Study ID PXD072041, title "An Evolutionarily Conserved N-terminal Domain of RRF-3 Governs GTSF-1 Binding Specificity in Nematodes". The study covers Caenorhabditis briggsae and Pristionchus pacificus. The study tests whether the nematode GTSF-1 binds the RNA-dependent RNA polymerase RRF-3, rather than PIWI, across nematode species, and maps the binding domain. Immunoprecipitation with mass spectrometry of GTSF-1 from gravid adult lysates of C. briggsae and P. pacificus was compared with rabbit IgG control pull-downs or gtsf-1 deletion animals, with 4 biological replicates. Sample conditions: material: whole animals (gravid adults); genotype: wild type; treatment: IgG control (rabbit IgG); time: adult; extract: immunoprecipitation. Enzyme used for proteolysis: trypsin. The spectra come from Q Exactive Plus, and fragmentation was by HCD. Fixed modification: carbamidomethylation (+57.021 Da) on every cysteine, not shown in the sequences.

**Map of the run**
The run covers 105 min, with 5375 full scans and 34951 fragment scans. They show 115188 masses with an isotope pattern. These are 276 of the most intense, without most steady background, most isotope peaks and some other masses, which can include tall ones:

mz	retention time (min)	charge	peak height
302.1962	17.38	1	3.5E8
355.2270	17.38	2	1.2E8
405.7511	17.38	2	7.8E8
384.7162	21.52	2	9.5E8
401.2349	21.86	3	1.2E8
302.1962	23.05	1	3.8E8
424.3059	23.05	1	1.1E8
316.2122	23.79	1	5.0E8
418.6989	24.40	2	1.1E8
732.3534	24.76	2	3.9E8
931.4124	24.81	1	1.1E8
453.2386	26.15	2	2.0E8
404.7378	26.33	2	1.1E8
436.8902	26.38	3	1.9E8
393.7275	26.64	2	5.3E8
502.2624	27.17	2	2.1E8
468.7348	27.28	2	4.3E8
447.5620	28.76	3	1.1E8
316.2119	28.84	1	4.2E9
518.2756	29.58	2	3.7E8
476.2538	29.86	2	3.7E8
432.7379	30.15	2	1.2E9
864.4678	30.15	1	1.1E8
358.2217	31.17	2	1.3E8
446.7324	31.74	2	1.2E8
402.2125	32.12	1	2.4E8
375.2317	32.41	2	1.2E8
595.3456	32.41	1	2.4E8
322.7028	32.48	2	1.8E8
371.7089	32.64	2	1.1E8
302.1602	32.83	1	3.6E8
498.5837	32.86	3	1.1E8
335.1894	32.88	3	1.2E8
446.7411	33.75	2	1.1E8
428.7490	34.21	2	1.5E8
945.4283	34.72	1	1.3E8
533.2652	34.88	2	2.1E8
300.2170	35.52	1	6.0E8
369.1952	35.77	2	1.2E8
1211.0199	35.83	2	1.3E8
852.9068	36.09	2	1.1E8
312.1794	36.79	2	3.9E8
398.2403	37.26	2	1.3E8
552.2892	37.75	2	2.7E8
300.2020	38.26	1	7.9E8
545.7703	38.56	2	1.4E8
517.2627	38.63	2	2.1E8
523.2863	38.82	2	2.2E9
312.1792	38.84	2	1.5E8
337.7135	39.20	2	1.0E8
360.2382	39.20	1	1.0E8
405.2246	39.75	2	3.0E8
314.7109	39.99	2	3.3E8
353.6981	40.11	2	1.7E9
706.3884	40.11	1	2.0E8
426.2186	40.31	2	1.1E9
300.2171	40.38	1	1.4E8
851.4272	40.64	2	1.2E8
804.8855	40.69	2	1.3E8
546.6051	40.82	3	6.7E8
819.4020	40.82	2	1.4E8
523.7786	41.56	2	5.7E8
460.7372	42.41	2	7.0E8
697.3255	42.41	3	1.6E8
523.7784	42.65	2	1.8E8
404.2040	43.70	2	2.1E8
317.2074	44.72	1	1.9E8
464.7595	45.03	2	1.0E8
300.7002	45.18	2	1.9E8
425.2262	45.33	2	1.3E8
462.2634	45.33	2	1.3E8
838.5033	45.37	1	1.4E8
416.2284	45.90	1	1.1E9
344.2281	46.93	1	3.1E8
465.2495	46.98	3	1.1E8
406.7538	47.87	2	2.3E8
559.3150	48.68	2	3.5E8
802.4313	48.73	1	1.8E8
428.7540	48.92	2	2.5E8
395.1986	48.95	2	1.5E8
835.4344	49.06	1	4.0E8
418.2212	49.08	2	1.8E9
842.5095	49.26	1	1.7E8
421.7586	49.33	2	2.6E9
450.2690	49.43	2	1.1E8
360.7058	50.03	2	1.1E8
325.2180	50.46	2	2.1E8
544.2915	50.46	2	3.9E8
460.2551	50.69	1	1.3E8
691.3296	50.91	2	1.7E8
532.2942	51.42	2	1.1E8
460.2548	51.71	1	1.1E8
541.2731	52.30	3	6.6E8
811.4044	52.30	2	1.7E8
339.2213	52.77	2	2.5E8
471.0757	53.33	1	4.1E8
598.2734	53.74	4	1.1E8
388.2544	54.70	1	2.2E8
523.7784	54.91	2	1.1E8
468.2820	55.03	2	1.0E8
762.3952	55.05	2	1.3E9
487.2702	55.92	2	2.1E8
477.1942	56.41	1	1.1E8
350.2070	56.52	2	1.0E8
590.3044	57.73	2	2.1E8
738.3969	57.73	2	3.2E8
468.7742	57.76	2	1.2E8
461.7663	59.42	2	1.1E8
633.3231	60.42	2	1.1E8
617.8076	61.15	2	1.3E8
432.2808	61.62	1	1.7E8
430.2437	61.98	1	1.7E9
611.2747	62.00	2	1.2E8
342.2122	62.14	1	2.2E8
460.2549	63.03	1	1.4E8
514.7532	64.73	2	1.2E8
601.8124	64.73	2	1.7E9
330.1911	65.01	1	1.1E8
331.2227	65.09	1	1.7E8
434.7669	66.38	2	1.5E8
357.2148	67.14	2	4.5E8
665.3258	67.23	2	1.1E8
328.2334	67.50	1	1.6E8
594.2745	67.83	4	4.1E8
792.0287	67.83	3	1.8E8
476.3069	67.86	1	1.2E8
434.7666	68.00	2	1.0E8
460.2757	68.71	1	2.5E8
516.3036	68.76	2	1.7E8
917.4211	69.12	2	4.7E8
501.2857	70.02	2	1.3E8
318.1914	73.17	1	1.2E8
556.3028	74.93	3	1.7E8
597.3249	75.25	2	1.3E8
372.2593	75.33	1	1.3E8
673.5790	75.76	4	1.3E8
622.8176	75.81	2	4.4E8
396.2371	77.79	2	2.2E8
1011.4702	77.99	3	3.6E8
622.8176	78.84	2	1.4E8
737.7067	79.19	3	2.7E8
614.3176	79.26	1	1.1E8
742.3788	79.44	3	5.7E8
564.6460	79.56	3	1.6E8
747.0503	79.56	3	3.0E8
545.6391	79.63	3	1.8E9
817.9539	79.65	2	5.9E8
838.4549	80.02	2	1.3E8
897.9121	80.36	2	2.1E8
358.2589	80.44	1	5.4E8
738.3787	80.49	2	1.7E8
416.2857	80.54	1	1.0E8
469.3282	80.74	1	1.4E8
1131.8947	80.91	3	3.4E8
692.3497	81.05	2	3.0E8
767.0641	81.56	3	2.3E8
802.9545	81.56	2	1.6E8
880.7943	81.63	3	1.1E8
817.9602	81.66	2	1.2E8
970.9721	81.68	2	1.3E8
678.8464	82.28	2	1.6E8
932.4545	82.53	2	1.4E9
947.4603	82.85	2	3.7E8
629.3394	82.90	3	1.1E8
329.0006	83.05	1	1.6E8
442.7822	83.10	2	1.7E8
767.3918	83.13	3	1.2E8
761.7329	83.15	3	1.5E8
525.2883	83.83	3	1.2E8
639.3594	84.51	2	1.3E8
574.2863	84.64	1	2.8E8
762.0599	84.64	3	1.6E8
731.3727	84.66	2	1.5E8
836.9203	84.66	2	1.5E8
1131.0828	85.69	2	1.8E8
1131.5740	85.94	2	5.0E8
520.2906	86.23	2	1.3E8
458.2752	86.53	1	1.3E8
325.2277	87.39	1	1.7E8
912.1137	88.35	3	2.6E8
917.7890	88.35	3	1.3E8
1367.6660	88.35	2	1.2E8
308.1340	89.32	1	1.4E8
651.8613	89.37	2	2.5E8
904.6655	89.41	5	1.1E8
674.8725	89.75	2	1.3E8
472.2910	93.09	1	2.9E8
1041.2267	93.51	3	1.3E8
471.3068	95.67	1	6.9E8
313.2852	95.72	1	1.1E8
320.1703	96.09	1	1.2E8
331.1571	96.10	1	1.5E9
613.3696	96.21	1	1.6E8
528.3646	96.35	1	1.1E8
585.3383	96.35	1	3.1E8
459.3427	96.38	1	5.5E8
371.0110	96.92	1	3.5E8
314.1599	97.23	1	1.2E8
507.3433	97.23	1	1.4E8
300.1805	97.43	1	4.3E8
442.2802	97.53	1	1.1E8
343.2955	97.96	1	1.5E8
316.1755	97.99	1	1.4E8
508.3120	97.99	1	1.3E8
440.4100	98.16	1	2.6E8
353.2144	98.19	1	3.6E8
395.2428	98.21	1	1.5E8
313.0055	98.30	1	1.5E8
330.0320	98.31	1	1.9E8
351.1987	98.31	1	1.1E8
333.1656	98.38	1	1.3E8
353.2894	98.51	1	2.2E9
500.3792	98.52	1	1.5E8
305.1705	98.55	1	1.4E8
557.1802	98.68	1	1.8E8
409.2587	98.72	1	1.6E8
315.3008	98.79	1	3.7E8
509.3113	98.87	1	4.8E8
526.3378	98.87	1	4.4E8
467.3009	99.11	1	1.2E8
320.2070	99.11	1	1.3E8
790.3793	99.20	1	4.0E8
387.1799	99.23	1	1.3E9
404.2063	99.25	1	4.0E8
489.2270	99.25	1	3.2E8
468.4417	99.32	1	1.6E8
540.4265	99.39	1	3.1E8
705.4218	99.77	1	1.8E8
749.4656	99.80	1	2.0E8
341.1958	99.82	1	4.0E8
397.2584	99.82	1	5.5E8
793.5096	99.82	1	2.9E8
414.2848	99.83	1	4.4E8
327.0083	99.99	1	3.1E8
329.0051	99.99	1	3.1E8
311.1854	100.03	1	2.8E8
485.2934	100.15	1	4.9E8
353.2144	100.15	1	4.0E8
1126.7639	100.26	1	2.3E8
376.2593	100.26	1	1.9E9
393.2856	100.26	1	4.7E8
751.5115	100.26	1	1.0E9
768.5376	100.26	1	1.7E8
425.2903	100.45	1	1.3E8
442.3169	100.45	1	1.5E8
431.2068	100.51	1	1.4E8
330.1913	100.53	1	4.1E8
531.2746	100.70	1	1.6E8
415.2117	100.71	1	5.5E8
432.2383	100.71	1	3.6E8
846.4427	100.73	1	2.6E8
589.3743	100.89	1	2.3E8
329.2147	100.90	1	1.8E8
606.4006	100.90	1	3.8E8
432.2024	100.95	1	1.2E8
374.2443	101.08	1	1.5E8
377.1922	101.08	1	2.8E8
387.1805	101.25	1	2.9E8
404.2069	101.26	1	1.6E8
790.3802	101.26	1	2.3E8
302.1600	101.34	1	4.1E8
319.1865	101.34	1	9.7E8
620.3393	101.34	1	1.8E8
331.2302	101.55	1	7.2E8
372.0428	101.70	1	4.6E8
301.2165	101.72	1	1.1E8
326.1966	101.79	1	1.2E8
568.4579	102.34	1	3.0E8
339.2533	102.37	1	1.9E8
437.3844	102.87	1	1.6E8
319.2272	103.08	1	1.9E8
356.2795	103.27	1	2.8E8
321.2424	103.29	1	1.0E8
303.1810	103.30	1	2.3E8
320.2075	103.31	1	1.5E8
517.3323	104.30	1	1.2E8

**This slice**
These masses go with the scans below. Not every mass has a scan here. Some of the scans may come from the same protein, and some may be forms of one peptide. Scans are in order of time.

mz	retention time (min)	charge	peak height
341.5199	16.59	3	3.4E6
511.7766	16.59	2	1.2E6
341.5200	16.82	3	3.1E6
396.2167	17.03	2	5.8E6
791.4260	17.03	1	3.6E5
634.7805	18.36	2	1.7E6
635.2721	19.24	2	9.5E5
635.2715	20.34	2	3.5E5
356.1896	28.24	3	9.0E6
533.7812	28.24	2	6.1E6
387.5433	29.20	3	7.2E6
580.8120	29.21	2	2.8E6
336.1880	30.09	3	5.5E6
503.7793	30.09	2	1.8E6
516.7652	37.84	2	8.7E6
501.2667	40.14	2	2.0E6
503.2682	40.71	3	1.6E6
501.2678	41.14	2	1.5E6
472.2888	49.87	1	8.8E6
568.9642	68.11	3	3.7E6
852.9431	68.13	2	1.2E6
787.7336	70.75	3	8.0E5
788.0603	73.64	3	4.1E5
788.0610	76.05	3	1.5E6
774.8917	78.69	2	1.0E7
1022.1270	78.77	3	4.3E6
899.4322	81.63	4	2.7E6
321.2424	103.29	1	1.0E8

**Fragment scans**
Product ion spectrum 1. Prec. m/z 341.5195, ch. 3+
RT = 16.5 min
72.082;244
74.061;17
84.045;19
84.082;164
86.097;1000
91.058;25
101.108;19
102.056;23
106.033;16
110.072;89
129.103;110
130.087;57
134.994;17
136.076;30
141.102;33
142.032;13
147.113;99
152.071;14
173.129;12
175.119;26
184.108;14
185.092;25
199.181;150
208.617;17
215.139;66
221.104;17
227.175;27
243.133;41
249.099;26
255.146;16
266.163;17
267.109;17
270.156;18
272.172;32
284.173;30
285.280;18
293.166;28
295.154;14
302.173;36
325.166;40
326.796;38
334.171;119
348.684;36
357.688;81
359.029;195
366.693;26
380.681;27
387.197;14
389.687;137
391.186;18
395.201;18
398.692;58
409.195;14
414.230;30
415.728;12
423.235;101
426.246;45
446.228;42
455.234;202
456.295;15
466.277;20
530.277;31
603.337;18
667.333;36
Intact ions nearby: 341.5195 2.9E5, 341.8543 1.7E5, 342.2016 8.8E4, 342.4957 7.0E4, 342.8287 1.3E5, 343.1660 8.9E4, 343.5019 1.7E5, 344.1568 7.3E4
Best hit: LLEHM[Oxidation]VHK - confident
What each peak is:
147.113 → y1
74.061 → y1++
284.173 → y2
530.277 → y4
667.333 → y5
334.171 → y5++
398.692 → y6++
455.234 → y7++
227.175 → b2
129.103 → y1-H2O
130.087 → y1-NH3
266.163 → y2-H2O
466.277 → y4-CH4SO
603.337 → y5-CH4SO
302.173 → y5-CH4SO++
366.693 → y6-CH4SO++
389.687 → y6-H2O++
423.235 → y7-CH4SO++
446.228 → y7-H2O++
199.181 → a2
215.139 → internal LE-CO
243.133 → internal LE
249.099 → internal EH-H2O
267.109 → internal EH
72.082 → immonium V
84.045 → immonium E-H2O
84.082 → immonium K-NH3
86.097 → immonium L/I
101.108 → immonium K
102.056 → immonium E
110.072 → immonium H

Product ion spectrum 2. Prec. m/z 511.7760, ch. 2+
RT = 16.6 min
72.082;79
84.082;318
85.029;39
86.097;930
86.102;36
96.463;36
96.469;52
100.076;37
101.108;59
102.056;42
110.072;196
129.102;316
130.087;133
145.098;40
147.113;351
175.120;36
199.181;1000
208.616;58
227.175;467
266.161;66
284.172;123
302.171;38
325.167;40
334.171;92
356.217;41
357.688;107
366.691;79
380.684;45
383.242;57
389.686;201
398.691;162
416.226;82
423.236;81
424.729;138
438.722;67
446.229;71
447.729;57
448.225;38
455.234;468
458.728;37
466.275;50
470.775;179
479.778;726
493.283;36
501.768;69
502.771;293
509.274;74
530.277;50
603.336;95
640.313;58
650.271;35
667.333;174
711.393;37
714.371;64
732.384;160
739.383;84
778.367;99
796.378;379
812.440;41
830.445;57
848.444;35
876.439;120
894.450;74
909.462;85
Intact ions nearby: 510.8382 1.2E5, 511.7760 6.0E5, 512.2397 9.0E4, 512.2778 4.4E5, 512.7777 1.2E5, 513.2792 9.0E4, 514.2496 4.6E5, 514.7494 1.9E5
Same neutral mass as scan 1, at another charge and at about the same time. Shared peaks include that scan's b2, y1, y2, y4, y5, y5++, y6++ and y7++.
Best hit: LLEHM[Oxidation]VHK - confident
What each peak is:
147.113 → y1
284.172 → y2
383.242 → y3
530.277 → y4
667.333 → y5
334.171 → y5++
796.378 → y6
398.691 → y6++
909.462 → y7
455.234 → y7++
227.175 → b2
356.217 → b3
493.283 → b4
640.313 → b5
739.383 → b6
876.439 → b7
438.722 → b7++
129.102 → y1-H2O
130.087 → y1-NH3
266.161 → y2-H2O
466.275 → y4-CH4SO
603.336 → y5-CH4SO
302.171 → y5-CH4SO++
732.384 → y6-CH4SO
778.367 → y6-H2O
366.691 → y6-CH4SO++
389.686 → y6-H2O++
423.236 → y7-CH4SO++
446.229 → y7-H2O++
812.440 → b7-CH4SO
199.181 → a2
848.444 → a7
479.778 → precursor-CH4SO++
502.771 → precursor-H2O++
72.082 → immonium V
84.082 → immonium K-NH3
86.097 → immonium L/I
101.108 → immonium K
102.056 → immonium E
110.072 → immonium H

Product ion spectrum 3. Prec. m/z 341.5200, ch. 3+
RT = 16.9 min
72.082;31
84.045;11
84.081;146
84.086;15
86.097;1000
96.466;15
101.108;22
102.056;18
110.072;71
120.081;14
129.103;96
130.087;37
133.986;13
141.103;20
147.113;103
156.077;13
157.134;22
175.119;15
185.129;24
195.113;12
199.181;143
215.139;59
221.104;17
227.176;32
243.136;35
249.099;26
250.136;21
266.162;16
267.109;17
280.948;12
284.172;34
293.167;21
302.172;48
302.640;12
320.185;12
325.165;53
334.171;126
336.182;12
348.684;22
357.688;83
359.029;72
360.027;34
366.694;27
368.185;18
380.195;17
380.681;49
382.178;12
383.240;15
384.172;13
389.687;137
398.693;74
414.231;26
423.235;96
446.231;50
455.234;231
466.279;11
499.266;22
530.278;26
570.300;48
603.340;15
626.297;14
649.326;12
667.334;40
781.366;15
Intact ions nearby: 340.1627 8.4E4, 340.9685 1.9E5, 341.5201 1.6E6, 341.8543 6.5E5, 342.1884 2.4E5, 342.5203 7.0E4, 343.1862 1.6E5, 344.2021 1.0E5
The same neutral mass as scan 2, at another charge and at about the same time. Shared peaks include that scan's y1, y2, y3, y4, y5, y5++, y6++ and y7++.
Best hit: LLEHM[Oxidation]VHK - confident
What each peak is:
147.113 → y1
284.172 → y2
383.240 → y3
530.278 → y4
667.334 → y5
334.171 → y5++
398.693 → y6++
455.234 → y7++
227.176 → b2
129.103 → y1-H2O
130.087 → y1-NH3
266.162 → y2-H2O
466.279 → y4-CH4SO
603.340 → y5-CH4SO
302.172 → y5-CH4SO++
366.694 → y6-CH4SO++
389.687 → y6-H2O++
423.235 → y7-CH4SO++
446.231 → y7-H2O++
199.181 → a2
320.185 → precursor-CH4SO+++
215.139 → internal LE-CO
243.136 → internal LE
249.099 → internal EH-H2O
267.109 → internal EH
380.195 → internal LEH
384.172 → internal HM[Oxidation]V
72.082 → immonium V
84.045 → immonium E-H2O
84.081 → immonium K-NH3
86.097 → immonium L/I
101.108 → immonium K
102.056 → immonium E
110.072 → immonium H

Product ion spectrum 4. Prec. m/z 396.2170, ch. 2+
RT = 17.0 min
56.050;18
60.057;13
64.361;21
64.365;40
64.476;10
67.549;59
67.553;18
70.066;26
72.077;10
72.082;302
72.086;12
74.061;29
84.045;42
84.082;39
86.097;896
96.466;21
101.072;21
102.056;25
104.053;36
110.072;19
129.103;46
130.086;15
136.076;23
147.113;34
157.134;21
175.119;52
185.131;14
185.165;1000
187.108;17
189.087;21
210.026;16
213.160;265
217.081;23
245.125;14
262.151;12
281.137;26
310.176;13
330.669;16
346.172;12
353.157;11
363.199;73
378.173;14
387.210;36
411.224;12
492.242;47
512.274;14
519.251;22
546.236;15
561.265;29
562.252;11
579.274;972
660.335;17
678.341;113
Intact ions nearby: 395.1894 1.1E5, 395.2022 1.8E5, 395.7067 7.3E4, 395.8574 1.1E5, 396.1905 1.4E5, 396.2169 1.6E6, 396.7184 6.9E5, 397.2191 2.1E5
Best hit: LVSETSR - confident
What each peak is:
175.119 → y1
262.151 → y2
363.199 → y3
492.242 → y4
579.274 → y5
678.341 → y6
213.160 → b2
245.125 → y2-NH3
346.172 → y3-NH3
561.265 → y5-H2O
562.252 → y5-NH3
281.137 → y5-H2O++
660.335 → y6-H2O
330.669 → y6-H2O++
411.224 → b4-H2O
512.274 → b5-H2O
185.165 → a2
387.210 → precursor-H2O++
187.108 → internal VS
189.087 → internal TS
217.081 → internal SE
72.082 → immonium V
74.061 → immonium T
84.045 → immonium E-H2O
86.097 → immonium L/I
102.056 → immonium E

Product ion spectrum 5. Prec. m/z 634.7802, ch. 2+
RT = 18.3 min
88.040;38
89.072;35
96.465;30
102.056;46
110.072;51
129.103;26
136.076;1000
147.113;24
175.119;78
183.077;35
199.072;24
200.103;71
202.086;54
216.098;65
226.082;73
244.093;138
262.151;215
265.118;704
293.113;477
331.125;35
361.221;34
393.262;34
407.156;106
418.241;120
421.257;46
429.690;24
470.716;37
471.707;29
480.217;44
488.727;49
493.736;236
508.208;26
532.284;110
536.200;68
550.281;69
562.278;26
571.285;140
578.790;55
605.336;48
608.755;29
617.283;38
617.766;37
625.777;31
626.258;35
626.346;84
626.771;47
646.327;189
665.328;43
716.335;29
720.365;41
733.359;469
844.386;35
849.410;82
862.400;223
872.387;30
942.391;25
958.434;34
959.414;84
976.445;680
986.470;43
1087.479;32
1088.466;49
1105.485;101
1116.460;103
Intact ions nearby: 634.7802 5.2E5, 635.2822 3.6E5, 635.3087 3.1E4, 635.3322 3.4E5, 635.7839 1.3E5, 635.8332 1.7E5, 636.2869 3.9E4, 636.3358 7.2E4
Best hit: YENESNNGVSR - confident
What each peak is:
175.119 → y1
262.151 → y2
361.221 → y3
418.241 → y4
532.284 → y5
646.327 → y6
733.359 → y7
862.400 → y8
976.445 → y9
488.727 → y9++
1105.485 → y10
293.113 → b2
407.156 → b3
536.200 → b4
716.335 → y7-NH3
844.386 → y8-H2O
958.434 → y9-H2O
959.414 → y9-NH3
480.217 → y9-NH3++
1087.479 → y10-H2O
1088.466 → y10-NH3
265.118 → a2
508.208 → a4
625.777 → precursor-H2O++
216.098 → internal EN-CO
226.082 → internal EN-H2O
244.093 → internal EN
331.125 → internal NES
102.056 → immonium E
136.076 → immonium Y

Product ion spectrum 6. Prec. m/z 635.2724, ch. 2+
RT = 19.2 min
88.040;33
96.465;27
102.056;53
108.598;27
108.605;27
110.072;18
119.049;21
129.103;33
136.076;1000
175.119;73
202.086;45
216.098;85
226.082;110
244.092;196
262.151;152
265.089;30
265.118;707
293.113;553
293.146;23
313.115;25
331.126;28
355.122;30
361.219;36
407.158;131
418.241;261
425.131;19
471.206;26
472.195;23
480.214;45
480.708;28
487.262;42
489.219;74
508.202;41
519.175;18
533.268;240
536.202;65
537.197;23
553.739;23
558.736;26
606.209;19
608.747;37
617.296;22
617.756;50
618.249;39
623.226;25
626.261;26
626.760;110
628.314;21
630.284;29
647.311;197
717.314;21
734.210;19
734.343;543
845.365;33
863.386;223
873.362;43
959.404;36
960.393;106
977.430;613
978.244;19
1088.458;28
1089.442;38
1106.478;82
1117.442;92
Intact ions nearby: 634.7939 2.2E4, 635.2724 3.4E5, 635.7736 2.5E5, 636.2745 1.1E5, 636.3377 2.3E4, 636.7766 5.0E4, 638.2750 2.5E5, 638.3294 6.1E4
Relative to scan 5, this peptide measures about 0.98 Da heavier. Shared peaks include scan 5's b2, b3, b4, y1, y2, y3 and y4. Shifted by that mass: that scan's y5 to 533.268, y6 to 647.311, y7 to 734.343, y8 to 863.386, y9 to 977.430.
Best hit: YENESNN[Deamidated]GVSR - confident
What each peak is:
175.119 → y1
262.151 → y2
361.219 → y3
418.241 → y4
533.268 → y5
647.311 → y6
734.343 → y7
863.386 → y8
977.430 → y9
489.219 → y9++
1106.478 → y10
553.739 → y10++
293.113 → b2
407.158 → b3
536.202 → b4
623.226 → b5
630.284 → y6-NH3
717.314 → y7-NH3
960.393 → y9-NH3
480.214 → y9-H2O++
480.708 → y9-NH3++
1088.458 → y10-H2O
1089.442 → y10-NH3
519.175 → b4-NH3
606.209 → b5-NH3
265.118 → a2
508.202 → a4
626.261 → precursor-H2O++
626.760 → precursor-NH3++
216.098 → internal EN-CO
226.082 → internal EN-H2O
244.092 → internal EN
313.115 → internal NES-H2O
331.126 → internal NES
102.056 → immonium E
136.076 → immonium Y

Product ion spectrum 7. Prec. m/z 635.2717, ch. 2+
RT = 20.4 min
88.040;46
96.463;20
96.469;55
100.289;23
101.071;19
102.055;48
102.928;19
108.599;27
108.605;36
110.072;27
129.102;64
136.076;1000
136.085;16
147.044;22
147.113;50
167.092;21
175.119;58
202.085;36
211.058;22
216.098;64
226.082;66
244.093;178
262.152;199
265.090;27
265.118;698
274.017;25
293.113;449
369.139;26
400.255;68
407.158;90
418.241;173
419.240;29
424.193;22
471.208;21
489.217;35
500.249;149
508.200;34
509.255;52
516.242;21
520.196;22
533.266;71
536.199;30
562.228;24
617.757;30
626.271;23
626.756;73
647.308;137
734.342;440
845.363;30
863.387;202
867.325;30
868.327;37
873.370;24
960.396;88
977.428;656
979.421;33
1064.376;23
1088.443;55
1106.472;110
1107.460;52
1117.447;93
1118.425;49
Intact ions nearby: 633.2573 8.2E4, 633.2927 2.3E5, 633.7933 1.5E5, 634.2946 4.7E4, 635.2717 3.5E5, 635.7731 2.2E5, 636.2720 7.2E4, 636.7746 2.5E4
Same precursor as scan 6. Shared peaks include scan 6's y4, y5, y6, y7, y8, y9, y9++ and y10.
Best hit: YENESNN[Deamidated]GVSR - confident
What each peak is:
175.119 → y1
262.152 → y2
418.241 → y4
533.266 → y5
647.308 → y6
734.342 → y7
863.387 → y8
977.428 → y9
489.217 → y9++
1106.472 → y10
293.113 → b2
407.158 → b3
536.199 → b4
516.242 → y5-NH3
960.396 → y9-NH3
265.118 → a2
626.271 → precursor-H2O++
626.756 → precursor-NH3++
216.098 → internal EN-CO
226.082 → internal EN-H2O
244.093 → internal EN
102.055 → immonium E
136.076 → immonium Y

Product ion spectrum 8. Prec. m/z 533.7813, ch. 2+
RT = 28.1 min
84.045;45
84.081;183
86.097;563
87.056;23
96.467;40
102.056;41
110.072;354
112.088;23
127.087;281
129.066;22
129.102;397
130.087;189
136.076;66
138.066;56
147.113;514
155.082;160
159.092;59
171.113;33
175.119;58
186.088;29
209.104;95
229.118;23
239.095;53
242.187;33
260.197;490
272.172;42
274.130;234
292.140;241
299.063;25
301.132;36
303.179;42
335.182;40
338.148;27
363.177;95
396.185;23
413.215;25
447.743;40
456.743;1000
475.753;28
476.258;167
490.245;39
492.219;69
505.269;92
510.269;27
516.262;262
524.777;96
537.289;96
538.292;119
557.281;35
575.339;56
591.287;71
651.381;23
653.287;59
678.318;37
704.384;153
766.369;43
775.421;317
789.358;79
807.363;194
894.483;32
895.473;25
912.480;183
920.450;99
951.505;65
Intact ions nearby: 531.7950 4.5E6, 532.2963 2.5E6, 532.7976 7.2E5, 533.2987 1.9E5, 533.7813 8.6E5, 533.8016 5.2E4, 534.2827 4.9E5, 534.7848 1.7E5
Best hit: GPHAEVSELK - confident
What each peak is:
147.113 → y1
260.197 → y2
575.339 → y5
704.384 → y6
775.421 → y7
912.480 → y8
456.743 → y8++
505.269 → y9++
155.082 → b2
292.140 → b3
363.177 → b4
492.219 → b5
591.287 → b6
678.318 → b7
807.363 → b8
920.450 → b9
129.102 → y1-H2O
130.087 → y1-NH3
242.187 → y2-H2O
447.743 → y8-H2O++
274.130 → b3-H2O
789.358 → b8-H2O
127.087 → a2
335.182 → a4
524.777 → precursor-H2O++
209.104 → internal HA
229.118 → internal EV
338.148 → internal HAE
84.045 → immonium E-H2O
84.081 → immonium K-NH3
86.097 → immonium L/I
102.056 → immonium E
110.072 → immonium H

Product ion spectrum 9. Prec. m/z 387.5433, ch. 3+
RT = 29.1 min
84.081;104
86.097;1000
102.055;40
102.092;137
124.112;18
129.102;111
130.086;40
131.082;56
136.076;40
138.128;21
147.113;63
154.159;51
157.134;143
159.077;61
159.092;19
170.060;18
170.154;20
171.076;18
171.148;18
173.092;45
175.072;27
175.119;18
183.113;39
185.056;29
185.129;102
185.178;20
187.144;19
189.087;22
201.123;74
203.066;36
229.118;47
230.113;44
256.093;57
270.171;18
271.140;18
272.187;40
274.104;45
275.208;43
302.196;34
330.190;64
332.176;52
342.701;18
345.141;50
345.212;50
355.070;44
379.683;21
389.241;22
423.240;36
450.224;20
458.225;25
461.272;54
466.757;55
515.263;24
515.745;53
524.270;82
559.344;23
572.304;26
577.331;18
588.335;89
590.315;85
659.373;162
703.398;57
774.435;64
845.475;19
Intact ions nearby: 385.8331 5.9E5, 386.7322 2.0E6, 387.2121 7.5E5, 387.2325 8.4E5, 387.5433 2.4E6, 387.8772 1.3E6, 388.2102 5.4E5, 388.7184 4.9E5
Best hit: LDSAAIEGEKK - confident
What each peak is:
147.113 → y1
275.208 → y2
461.272 → y4
590.315 → y5
703.398 → y6
774.435 → y7
845.475 → y8
423.240 → y8++
466.757 → y9++
524.270 → y10++
229.118 → b2
458.225 → b5
129.102 → y1-H2O
130.086 → y1-NH3
572.304 → y5-H2O
515.263 → y10-H2O++
201.123 → a2
131.082 → internal SA-CO
157.134 → internal AI-CO
159.077 → internal SA
175.072 → internal DS-CO
185.056 → internal DS-H2O
185.129 → internal AI
203.066 → internal DS
230.113 → internal SAA
256.093 → internal DSA-H2O
274.104 → internal DSA
345.141 → internal DSAA
84.081 → immonium K-NH3
86.097 → immonium L/I
102.055 → immonium E

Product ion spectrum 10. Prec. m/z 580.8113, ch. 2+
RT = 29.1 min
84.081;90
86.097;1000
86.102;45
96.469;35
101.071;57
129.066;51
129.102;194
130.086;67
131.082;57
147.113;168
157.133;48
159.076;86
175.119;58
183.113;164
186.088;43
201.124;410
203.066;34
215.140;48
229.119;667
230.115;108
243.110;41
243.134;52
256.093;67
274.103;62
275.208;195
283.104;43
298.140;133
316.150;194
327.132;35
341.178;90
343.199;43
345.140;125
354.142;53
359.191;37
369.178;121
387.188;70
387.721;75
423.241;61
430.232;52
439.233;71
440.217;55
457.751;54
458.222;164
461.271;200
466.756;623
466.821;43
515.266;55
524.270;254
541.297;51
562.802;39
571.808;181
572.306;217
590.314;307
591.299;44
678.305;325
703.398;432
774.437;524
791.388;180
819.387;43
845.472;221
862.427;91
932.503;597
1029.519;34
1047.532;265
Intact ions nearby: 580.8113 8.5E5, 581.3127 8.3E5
The same neutral mass as scan 9, in a different charge state and at about the same time. The peaks in common include that scan's y4, y5, y6, y7, y8, y8++, y9++ and y10++.
Best hit: LDSAAIEGEKK - confident
What each peak is:
147.113 → y1
275.208 → y2
461.271 → y4
590.314 → y5
703.398 → y6
774.437 → y7
387.721 → y7++
845.472 → y8
423.241 → y8++
932.503 → y9
466.756 → y9++
1047.532 → y10
524.270 → y10++
229.119 → b2
316.150 → b3
387.188 → b4
458.222 → b5
129.102 → y1-H2O
130.086 → y1-NH3
343.199 → y6-H2O++
457.751 → y9-H2O++
1029.519 → y10-H2O
515.266 → y10-H2O++
298.140 → b3-H2O
369.178 → b4-H2O
440.217 → b5-H2O
201.124 → a2
359.191 → a4
430.232 → a5
571.808 → precursor-H2O++
131.082 → internal SA-CO
159.076 → internal SA
203.066 → internal DS
215.140 → internal IE-CO
230.115 → internal SAA
243.134 → internal IE
256.093 → internal DSA-H2O
274.103 → internal DSA
345.140 → internal DSAA
84.081 → immonium K-NH3
86.097 → immonium L/I
572.306 → precursor-H2O++ M+1

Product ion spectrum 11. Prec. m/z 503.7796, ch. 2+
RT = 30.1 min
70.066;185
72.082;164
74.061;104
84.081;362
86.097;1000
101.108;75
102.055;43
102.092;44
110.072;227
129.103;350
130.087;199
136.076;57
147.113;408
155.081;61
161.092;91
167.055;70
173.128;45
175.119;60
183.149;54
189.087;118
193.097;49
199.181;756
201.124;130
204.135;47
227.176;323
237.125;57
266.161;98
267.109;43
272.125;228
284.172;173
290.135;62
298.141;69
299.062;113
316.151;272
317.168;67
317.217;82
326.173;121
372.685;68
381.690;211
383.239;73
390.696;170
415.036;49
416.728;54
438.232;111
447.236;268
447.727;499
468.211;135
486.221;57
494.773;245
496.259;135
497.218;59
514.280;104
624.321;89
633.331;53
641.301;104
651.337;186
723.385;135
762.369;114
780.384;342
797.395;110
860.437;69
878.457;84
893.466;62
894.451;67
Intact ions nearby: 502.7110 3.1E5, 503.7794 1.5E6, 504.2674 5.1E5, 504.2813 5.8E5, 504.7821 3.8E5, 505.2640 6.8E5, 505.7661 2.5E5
Against scan 1, this peptide measures about 15.99 Da lighter. The peaks in common include that scan's b2, y1 and y2. Shifted by that mass, divided by the ion's charge: scan 1's y4 to 514.280, y5 to 651.337, y5++ to 326.173, y6++ to 390.696, y7++ to 447.236.
Best hit: LLEHMVHK - confident
What each peak is:
147.113 → y1
284.172 → y2
383.239 → y3
514.280 → y4
651.337 → y5
326.173 → y5++
780.384 → y6
390.696 → y6++
893.466 → y7
447.236 → y7++
227.176 → b2
624.321 → b5
723.385 → b6
860.437 → b7
129.103 → y1-H2O
130.087 → y1-NH3
266.161 → y2-H2O
762.369 → y6-H2O
381.690 → y6-H2O++
438.232 → y7-H2O++
199.181 → a2
494.773 → precursor-H2O++
267.109 → internal EH
497.218 → internal EHMV
72.082 → immonium V
84.081 → immonium K-NH3
86.097 → immonium L/I
101.108 → immonium K
102.055 → immonium E
110.072 → immonium H

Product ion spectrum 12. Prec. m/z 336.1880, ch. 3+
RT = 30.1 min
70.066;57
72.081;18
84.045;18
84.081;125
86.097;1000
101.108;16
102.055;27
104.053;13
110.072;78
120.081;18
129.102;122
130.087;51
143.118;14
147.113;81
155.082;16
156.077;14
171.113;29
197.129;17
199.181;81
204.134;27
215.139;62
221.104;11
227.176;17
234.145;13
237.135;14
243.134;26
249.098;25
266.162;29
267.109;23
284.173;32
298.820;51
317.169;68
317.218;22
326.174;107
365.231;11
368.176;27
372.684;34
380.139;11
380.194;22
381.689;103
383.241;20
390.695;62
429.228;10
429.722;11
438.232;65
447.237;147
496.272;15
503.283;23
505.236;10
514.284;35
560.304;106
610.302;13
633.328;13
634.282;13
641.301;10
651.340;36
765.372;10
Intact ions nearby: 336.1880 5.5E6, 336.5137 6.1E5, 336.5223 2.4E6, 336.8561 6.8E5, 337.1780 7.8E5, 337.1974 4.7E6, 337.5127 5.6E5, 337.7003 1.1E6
Same neutral mass as scan 11, at another charge and at about the same time. Shared peaks include that scan's y1, y2, y3, y4, y5, y5++, y6++ and y7++.
Best hit: LLEHMVHK - confident
What each peak is:
147.113 → y1
284.173 → y2
383.241 → y3
514.284 → y4
651.340 → y5
326.174 → y5++
390.695 → y6++
447.237 → y7++
227.176 → b2
129.102 → y1-H2O
130.087 → y1-NH3
266.162 → y2-H2O
365.231 → y3-H2O
496.272 → y4-H2O
381.689 → y6-H2O++
438.232 → y7-H2O++
199.181 → a2
215.139 → internal LE-CO
237.135 → internal VH
243.134 → internal LE
249.098 → internal EH-H2O
267.109 → internal EH
368.176 → internal HMV
380.194 → internal LEH
505.236 → internal HMVH
72.081 → immonium V
84.045 → immonium E-H2O
84.081 → immonium K-NH3
86.097 → immonium L/I
101.108 → immonium K
102.055 → immonium E
104.053 → immonium M
110.072 → immonium H

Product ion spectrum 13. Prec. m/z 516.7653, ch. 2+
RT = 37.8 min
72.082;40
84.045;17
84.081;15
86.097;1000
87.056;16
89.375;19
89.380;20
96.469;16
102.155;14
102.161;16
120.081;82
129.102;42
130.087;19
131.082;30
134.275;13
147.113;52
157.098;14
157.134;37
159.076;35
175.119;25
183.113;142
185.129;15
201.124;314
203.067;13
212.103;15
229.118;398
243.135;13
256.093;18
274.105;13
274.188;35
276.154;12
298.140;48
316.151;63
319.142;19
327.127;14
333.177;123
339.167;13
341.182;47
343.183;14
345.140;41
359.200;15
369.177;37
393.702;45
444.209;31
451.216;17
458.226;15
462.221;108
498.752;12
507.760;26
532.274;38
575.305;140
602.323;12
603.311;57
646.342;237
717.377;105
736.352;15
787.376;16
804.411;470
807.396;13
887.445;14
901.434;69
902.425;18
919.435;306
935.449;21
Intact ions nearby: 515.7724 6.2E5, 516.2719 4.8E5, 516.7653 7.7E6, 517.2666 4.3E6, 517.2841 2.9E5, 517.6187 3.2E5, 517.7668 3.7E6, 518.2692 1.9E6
Relative to scan 10, this peptide measures about 128.09 Da lighter. Recurring here: that scan's b2, b3, b5 and y1. Shifted by that mass: that scan's y4 to 333.177 (y3 here), y5 to 462.221 (y4 here), y6 to 575.305 (y5 here), y7 to 646.342 (y6 here), y8 to 717.377 (y7 here).
Best hit: LDSAAIEGEK - confident
What each peak is:
147.113 → y1
276.154 → y2
333.177 → y3
462.221 → y4
575.305 → y5
646.342 → y6
717.377 → y7
804.411 → y8
919.435 → y9
229.118 → b2
316.151 → b3
458.226 → b5
129.102 → y1-H2O
130.087 → y1-NH3
444.209 → y4-H2O
393.702 → y8-H2O++
901.434 → y9-H2O
451.216 → y9-H2O++
298.140 → b3-H2O
369.177 → b4-H2O
201.124 → a2
507.760 → precursor-H2O++
131.082 → internal SA-CO
157.134 → internal AI-CO
159.076 → internal SA
185.129 → internal AI
203.067 → internal DS
243.135 → internal IE
256.093 → internal DSA-H2O
274.105 → internal DSA
345.140 → internal DSAA
84.045 → immonium E-H2O
84.081 → immonium K-NH3
86.097 → immonium L/I

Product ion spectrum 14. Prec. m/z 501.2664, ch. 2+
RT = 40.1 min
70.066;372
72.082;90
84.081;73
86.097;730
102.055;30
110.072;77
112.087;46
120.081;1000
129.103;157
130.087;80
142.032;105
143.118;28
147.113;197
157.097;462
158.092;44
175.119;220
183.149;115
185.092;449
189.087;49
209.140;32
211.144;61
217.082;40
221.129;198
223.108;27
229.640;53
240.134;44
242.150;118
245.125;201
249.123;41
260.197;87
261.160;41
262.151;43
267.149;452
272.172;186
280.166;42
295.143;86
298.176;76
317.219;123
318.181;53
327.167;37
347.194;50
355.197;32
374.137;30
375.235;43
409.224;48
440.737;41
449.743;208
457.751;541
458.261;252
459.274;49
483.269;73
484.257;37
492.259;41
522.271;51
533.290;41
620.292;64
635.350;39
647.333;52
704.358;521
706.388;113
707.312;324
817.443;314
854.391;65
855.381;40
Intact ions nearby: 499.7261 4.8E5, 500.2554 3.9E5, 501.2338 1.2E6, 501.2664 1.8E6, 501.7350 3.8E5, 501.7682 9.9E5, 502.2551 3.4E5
Best hit: SPLGNTN[Deamidated]GIK - probable
What each peak is:
147.113 → y1
260.197 → y2
317.219 → y3
533.290 → y5
267.149 → y5++
647.333 → y6
704.358 → y7
817.443 → y8
409.224 → y8++
457.751 → y9++
185.092 → b2
298.176 → b3
355.197 → b4
129.103 → y1-H2O
130.087 → y1-NH3
280.166 → b3-H2O
157.097 → a2
492.259 → precursor-H2O++
183.149 → internal PL-CO
189.087 → internal TN[Deamidated]-CO
211.144 → internal PL
217.082 → internal TN[Deamidated]
70.066 → immonium P
84.081 → immonium K-NH3
86.097 → immonium L/I

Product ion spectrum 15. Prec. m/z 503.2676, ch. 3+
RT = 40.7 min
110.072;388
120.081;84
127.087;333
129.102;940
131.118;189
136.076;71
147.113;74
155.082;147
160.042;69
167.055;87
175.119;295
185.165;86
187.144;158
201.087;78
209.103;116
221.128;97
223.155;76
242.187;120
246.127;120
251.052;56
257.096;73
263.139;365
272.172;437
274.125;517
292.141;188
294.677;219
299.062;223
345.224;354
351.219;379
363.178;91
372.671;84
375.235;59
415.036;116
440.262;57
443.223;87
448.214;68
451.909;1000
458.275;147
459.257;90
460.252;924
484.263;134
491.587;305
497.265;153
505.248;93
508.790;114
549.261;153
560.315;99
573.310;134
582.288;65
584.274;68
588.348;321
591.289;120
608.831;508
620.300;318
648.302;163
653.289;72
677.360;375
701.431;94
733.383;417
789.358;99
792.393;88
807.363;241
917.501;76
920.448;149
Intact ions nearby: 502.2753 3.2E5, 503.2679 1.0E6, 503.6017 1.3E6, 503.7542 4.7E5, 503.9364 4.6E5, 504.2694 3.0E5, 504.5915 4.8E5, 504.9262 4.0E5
Against scan 8, this peptide measures about 441.23 Da heavier. The peaks in common include that scan's b2, b3, b4, b6, b8 and b9. Moved by the same mass, divided by the ion's charge: that scan's y1 to 588.348 (y5 here), y2 to 701.431 (y6 here), y8++ to 677.360 (y12++ here).
Best hit: GPHAEVSELKN[Deamidated]GLR - confident
What each peak is:
175.119 → y1
345.224 → y3
460.252 → y4
588.348 → y5
294.677 → y5++
701.431 → y6
351.219 → y6++
917.501 → y8
459.257 → y8++
508.790 → y9++
573.310 → y10++
608.831 → y11++
677.360 → y12++
451.909 → y12+++
484.263 → y13+++
155.082 → b2
292.141 → b3
363.178 → b4
591.289 → b6
807.363 → b8
920.448 → b9
582.288 → b11++
443.223 → y4-NH3
789.358 → b8-H2O
127.087 → a2
497.265 → precursor-H2O+++
201.087 → internal AE
209.103 → internal HA
242.187 → internal LK
110.072 → immonium H

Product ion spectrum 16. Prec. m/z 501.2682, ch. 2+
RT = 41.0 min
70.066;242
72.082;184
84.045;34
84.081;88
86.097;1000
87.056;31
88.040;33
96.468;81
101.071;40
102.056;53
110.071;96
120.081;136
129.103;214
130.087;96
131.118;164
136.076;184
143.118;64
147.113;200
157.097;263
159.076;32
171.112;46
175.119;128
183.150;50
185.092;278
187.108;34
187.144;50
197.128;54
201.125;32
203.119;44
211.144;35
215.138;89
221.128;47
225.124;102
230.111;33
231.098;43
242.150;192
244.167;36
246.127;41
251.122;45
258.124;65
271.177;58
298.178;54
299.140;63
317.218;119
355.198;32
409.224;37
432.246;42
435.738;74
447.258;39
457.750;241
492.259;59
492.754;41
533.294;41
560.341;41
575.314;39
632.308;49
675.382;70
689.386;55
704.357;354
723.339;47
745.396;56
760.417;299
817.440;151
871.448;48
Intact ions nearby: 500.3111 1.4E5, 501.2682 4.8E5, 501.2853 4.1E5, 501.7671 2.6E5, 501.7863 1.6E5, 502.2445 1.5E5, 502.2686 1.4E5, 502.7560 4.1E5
The same precursor as scan 14. Recurring here: scan 14's b4, y1, y3, y5, y7, y8, y8++ and y9++.
Best hit: SPLGNTN[Deamidated]GIK - confident
What each peak is:
147.113 → y1
317.218 → y3
432.246 → y4
533.294 → y5
704.357 → y7
817.440 → y8
409.224 → y8++
457.750 → y9++
185.092 → b2
298.178 → b3
355.198 → b4
129.103 → y1-H2O
130.087 → y1-NH3
157.097 → a2
492.259 → precursor-H2O++
492.754 → precursor-NH3++
143.118 → internal LG-CO
171.112 → internal LG
183.150 → internal PL-CO
211.144 → internal PL
70.066 → immonium P
84.081 → immonium K-NH3
86.097 → immonium L/I
87.056 → immonium N

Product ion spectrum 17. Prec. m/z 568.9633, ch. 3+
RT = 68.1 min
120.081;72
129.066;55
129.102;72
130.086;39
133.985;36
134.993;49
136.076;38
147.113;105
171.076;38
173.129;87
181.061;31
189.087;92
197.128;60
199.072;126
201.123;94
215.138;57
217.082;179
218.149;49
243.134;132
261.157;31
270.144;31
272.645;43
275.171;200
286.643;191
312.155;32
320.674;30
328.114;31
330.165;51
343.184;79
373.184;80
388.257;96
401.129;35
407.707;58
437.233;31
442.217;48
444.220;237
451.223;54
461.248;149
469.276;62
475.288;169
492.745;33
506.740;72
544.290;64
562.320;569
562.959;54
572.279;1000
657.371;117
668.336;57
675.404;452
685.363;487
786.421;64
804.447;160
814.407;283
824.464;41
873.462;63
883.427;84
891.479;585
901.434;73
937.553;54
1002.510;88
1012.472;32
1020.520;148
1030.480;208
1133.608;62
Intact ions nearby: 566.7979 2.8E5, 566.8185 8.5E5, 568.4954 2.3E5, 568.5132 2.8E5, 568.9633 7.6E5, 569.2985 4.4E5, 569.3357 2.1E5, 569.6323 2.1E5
Best hit: RSEAQLESELSSIGAK - confident
What each peak is:
147.113 → y1
218.149 → y2
275.171 → y3
388.257 → y4
475.288 → y5
562.320 → y6
675.404 → y7
804.447 → y8
891.479 → y9
1020.520 → y10
1133.608 → y11
373.184 → b3
444.220 → b4
572.279 → b5
286.643 → b5++
685.363 → b6
343.184 → b6++
814.407 → b7
407.707 → b7++
901.434 → b8
451.223 → b8++
1030.480 → b9
129.102 → y1-H2O
130.086 → y1-NH3
201.123 → y2-NH3
873.462 → y9-H2O
1002.510 → y10-H2O
668.336 → b6-NH3
883.427 → b8-H2O
442.217 → b8-H2O++
1012.472 → b9-H2O
506.740 → b9-H2O++
657.371 → a6
562.959 → precursor-H2O+++
129.066 → internal GA
189.087 → internal SE-CO
199.072 → internal SE-H2O
215.138 → internal LE-CO
217.082 → internal SE
243.134 → internal LE
312.155 → internal LES-H2O
330.165 → internal LES

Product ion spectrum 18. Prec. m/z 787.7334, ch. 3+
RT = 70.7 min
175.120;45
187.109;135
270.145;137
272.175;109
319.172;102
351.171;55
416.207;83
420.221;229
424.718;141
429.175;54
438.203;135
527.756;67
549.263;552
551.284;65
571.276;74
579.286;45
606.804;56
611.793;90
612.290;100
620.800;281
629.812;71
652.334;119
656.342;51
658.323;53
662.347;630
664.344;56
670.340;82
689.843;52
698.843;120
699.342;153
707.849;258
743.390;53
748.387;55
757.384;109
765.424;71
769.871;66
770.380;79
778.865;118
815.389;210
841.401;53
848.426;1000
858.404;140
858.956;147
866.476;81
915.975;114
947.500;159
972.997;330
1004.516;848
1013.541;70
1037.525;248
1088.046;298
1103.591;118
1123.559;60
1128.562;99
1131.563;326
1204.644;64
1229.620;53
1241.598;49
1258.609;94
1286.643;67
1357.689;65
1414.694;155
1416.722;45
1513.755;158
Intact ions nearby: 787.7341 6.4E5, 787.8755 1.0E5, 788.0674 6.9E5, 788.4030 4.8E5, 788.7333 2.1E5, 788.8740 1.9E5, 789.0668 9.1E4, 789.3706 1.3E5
Best hit: VSTENNGRPTTTVGVWIETGSR - confident
What each peak is:
175.120 → y1
319.172 → y3
420.221 → y4
549.263 → y5
662.347 → y6
848.426 → y7
424.718 → y7++
947.500 → y8
1004.516 → y9
1103.591 → y10
1204.644 → y11
858.956 → y16++
915.975 → y17++
972.997 → y18++
1037.525 → y19++
1088.046 → y20++
1131.563 → y21++
187.109 → b2
858.404 → b8
579.286 → b11++
1258.609 → b12
629.812 → b12++
1357.689 → b13
1414.694 → b14
707.849 → b14++
1513.755 → b15
757.384 → b15++
416.207 → y7-NH3++
743.390 → y14-H2O++
270.145 → b3-H2O
1241.598 → b12-NH3
620.800 → b12-H2O++
670.340 → b13-H2O++
698.843 → b14-H2O++
699.342 → b14-NH3++
748.387 → b15-H2O++

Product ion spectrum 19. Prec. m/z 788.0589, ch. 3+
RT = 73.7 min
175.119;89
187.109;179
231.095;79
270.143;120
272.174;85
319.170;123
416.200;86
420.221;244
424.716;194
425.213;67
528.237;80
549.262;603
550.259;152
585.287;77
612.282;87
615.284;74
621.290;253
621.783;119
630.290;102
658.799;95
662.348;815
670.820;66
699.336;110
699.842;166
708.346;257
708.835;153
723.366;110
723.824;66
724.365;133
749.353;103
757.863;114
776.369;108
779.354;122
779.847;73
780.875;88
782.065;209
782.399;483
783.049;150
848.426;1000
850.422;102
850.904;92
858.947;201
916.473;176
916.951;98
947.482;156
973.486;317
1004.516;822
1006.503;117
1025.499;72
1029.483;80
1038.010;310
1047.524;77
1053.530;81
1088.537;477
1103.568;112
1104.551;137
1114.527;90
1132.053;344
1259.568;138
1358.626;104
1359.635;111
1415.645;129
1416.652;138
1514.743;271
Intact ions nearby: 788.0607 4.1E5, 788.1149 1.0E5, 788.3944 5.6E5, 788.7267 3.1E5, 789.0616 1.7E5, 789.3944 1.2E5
Against scan 18, the neutral mass is about 0.98 Da heavier. The peaks in common include that scan's y5, y6, y7, y7++, y8, y9, y10 and y16++. Moved by the same mass, divided by the ion's charge: that scan's b12 to 1259.568, b12++ to 630.290, b14++ to 708.346, b15 to 1514.743, b15++ to 757.863.
Best hit: VSTENN[Deamidated]GRPTTTVGVWIETGSR - probable
What each peak is:
175.119 → y1
319.170 → y3
420.221 → y4
549.262 → y5
662.348 → y6
848.426 → y7
424.716 → y7++
947.482 → y8
1004.516 → y9
1103.568 → y10
858.947 → y16++
916.473 → y17++
973.486 → y18++
1038.010 → y19++
1088.537 → y20++
1132.053 → y21++
187.109 → b2
1259.568 → b12
630.290 → b12++
708.346 → b14++
1514.743 → b15
757.863 → b15++
850.904 → b16++
416.200 → y7-NH3++
1029.483 → y19-NH3++
270.143 → b3-H2O
621.290 → b12-H2O++
621.783 → b12-NH3++
670.820 → b13-H2O++
699.336 → b14-H2O++
699.842 → b14-NH3++
749.353 → b15-NH3++
782.065 → precursor-H2O+++
782.399 → precursor-NH3+++
231.095 → internal TE

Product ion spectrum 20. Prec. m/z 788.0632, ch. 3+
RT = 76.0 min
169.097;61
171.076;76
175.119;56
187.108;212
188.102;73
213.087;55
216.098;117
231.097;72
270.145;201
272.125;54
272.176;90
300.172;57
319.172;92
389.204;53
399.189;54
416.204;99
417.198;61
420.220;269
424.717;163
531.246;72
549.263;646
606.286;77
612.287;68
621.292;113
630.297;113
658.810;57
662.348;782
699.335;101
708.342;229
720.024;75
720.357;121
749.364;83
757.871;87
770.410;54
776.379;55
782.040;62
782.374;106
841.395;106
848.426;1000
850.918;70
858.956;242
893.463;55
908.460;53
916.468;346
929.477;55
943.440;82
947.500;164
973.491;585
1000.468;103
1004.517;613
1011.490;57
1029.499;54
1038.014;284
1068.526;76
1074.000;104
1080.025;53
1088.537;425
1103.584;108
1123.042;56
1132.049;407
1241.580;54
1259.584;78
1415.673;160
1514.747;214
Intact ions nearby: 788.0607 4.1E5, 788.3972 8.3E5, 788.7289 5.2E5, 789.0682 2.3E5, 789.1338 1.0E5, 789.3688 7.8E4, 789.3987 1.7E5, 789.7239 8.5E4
The same precursor as scan 19, but 2 min later. Shared peaks include that scan's y9, y10, y16++, y17++, y18++, y19++, y20++ and y21++.
Best hit: VSTENN[Deamidated]GRPTTTVGVWIETGSR - confident
What each peak is:
175.119 → y1
319.172 → y3
420.220 → y4
549.263 → y5
662.348 → y6
848.426 → y7
424.717 → y7++
947.500 → y8
1004.517 → y9
1103.584 → y10
858.956 → y16++
916.468 → y17++
973.491 → y18++
1038.014 → y19++
1088.537 → y20++
1132.049 → y21++
187.108 → b2
417.198 → b4
531.246 → b5
1259.584 → b12
630.297 → b12++
1415.673 → b14
708.342 → b14++
1514.747 → b15
757.871 → b15++
850.918 → b16++
416.204 → y7-NH3++
929.477 → y8-H2O
1029.499 → y19-NH3++
1080.025 → y20-NH3++
1123.042 → y21-H2O++
169.097 → b2-H2O
270.145 → b3-H2O
399.189 → b4-H2O
1241.580 → b12-H2O
621.292 → b12-H2O++
699.335 → b14-H2O++
749.364 → b15-NH3++
389.204 → a4
213.087 → internal TE-H2O
231.097 → internal TE
272.176 → internal WI-CO
300.172 → internal WI

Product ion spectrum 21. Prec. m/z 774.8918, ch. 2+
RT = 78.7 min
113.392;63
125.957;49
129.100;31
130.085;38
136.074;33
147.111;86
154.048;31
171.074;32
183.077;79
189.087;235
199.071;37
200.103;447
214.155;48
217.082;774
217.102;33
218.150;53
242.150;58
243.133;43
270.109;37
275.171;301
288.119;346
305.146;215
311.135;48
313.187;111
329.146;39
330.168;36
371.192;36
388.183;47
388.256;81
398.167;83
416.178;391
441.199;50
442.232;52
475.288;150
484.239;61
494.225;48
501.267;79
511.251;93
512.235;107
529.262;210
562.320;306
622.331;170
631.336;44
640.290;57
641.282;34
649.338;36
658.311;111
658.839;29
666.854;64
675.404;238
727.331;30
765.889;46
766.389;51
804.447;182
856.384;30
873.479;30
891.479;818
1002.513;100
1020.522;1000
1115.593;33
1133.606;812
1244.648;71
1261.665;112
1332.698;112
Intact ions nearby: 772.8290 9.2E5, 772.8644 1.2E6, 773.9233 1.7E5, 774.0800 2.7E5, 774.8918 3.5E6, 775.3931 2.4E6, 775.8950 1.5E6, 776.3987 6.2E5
Against scan 17, the neutral mass is about 156.10 Da lighter. Shared peaks include scan 17's y4, y5, y6, y7, y8, y9, y10 and y11. Shifted by that mass: that scan's b3 to 217.082 (b2 here), b4 to 288.119 (b3 here), b5 to 416.178 (b4 here), b6 to 529.262 (b5 here), b7 to 658.311 (b6 here).
Best hit: SEAQLESELSSIGAK - confident
What each peak is:
147.111 → y1
218.150 → y2
275.171 → y3
388.256 → y4
475.288 → y5
562.320 → y6
675.404 → y7
804.447 → y8
891.479 → y9
1020.522 → y10
1133.606 → y11
1261.665 → y12
631.336 → y12++
1332.698 → y13
666.854 → y13++
217.082 → b2
288.119 → b3
416.178 → b4
529.262 → b5
658.311 → b6
130.085 → y1-NH3
1002.513 → y10-H2O
1115.593 → y11-H2O
1244.648 → y12-NH3
622.331 → y12-H2O++
199.071 → b2-H2O
270.109 → b3-H2O
398.167 → b4-H2O
511.251 → b5-H2O
512.235 → b5-NH3
640.290 → b6-H2O
641.282 → b6-NH3
727.331 → b7-H2O
189.087 → a2
388.183 → a4
501.267 → a5
765.889 → precursor-H2O++
200.103 → internal AQ
214.155 → internal QL-CO
242.150 → internal QL
243.133 → internal LE
311.135 → internal EAQ-H2O
313.187 → internal AQL
329.146 → internal EAQ
330.168 → internal LES
371.192 → internal QLE
442.232 → internal EAQL
766.389 → precursor-H2O++ M+1

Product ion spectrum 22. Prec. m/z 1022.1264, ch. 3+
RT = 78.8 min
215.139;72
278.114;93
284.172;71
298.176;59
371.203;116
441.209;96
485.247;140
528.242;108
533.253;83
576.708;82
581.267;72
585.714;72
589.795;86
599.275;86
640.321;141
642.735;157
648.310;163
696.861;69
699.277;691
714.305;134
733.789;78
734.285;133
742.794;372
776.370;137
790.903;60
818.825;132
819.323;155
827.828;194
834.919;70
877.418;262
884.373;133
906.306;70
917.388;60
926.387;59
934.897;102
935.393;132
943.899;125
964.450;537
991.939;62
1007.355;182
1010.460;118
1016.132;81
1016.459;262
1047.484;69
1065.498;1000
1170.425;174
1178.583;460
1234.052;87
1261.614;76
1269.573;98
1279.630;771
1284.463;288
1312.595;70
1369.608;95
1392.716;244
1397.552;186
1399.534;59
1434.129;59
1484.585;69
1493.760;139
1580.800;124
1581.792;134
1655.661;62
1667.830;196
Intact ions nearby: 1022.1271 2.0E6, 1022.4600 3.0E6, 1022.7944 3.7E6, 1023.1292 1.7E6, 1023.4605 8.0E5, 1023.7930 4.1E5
Best hit: no peptide assigned

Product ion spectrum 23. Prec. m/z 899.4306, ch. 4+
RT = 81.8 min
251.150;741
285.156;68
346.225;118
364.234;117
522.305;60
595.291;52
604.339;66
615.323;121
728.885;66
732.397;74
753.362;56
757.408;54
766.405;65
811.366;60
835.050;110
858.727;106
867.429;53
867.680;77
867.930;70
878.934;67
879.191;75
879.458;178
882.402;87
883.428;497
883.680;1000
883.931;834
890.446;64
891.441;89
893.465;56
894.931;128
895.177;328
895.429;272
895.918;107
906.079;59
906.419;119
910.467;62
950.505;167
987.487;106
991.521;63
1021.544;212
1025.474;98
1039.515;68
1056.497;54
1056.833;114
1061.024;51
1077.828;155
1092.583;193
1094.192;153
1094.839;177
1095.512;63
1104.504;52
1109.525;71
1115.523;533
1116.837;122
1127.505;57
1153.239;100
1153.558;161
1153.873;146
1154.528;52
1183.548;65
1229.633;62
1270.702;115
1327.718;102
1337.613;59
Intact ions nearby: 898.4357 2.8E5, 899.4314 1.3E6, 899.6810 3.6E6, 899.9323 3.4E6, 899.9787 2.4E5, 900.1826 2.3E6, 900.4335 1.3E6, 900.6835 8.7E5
Best hit: HLLSALEEAEEDHM[Oxidation]GVVM[Oxidation]DNLHAAAFQGTSLAR - confident
What each peak is:
604.339 → y6
732.397 → y7
879.458 → y8
950.505 → y9
1021.544 → y10
1092.583 → y11
1229.633 → y12
615.323 → y12++
728.885 → y14++
987.487 → y19++
1061.024 → y20++
753.362 → y21+++
1077.828 → y30+++
1115.523 → y31+++
1153.239 → y32+++
251.150 → b2
364.234 → b3
522.305 → b5
893.465 → b8
1337.613 → b12
811.366 → b14++
1183.548 → b21++
835.050 → b22+++
858.727 → b23+++
882.402 → b24+++
906.079 → b25+++
346.225 → b3-H2O
883.428 → precursor-CH4SO++++
894.931 → precursor-H2O++++
895.177 → precursor-NH3++++
883.680 → precursor-CH4SO++++ M+1
883.931 → precursor-CH4SO++++ M+2
895.429 → precursor-NH3++++ M+1
906.419 → b25+++ M+1

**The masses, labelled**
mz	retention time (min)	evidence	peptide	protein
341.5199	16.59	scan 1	LLEHM[Oxidation]VHK	Ucr-1 (A0A2A6CQV5)
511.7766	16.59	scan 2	LLEHM[Oxidation]VHK	Ucr-1 (A0A2A6CQV5)
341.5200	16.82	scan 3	LLEHM[Oxidation]VHK	Ucr-1 (A0A2A6CQV5)
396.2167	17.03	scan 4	LVSETSR	Ucr-1 (A0A2A6CQV5)
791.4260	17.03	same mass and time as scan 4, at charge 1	LVSETSR	Ucr-1 (A0A2A6CQV5)
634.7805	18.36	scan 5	YENESNNGVSR	Ucr-1 (A0A2A6CQV5)
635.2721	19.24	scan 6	YENESNN[Deamidated]GVSR	Ucr-1 (A0A2A6CQV5)
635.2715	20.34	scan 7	YENESNN[Deamidated]GVSR	Ucr-1 (A0A2A6CQV5)
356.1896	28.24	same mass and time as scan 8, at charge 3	GPHAEVSELK	Ucr-1 (A0A2A6CQV5)
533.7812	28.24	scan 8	GPHAEVSELK	Ucr-1 (A0A2A6CQV5)
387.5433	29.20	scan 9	LDSAAIEGEKK	Ucr-1 (A0A2A6CQV5)
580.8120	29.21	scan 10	LDSAAIEGEKK	Ucr-1 (A0A2A6CQV5)
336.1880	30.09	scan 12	LLEHMVHK	Ucr-1 (A0A2A6CQV5)
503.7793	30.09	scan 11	LLEHMVHK	Ucr-1 (A0A2A6CQV5)
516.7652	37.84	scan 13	LDSAAIEGEK	Ucr-1 (A0A2A6CQV5)
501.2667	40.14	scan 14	SPLGNTN[Deamidated]GIK	Ucr-1 (A0A2A6CQV5)
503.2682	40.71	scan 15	GPHAEVSELKN[Deamidated]GLR	Ucr-1 (A0A2A6CQV5)
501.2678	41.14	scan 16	SPLGNTN[Deamidated]GIK	Ucr-1 (A0A2A6CQV5)
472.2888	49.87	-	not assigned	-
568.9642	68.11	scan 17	RSEAQLESELSSIGAK	Ucr-1 (A0A2A6CQV5)
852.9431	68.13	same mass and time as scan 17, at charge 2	RSEAQLESELSSIGAK	Ucr-1 (A0A2A6CQV5)
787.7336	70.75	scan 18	VSTENNGRPTTTVGVWIETGSR	Ucr-1 (A0A2A6CQV5)
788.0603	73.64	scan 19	VSTENN[Deamidated]GRPTTTVGVWIETGSR	Ucr-1 (A0A2A6CQV5)
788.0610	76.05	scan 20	VSTENN[Deamidated]GRPTTTVGVWIETGSR	Ucr-1 (A0A2A6CQV5)
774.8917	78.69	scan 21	SEAQLESELSSIGAK	Ucr-1 (A0A2A6CQV5)
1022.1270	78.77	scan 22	not assigned	-
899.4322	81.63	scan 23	HLLSALEEAEEDHM[Oxidation]GVVM[Oxidation]DNLHAAAFQGTSLAR	Ucr-1 (A0A2A6CQV5)
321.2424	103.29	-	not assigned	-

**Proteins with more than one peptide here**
- Scans 1, 2, 3, 4, 5, 6, 7, 8, 9, 10, 11, 12, 13, 14, 15, 16, 17, 18, 19, 20, 21 and 23: 12 peptides of Ucr-1 (WBGene00111182, A0A2A6CQV5, Pristionchus pacificus). These scans cover residues 31-85, 90-112 and 126-179 of its 452 residues.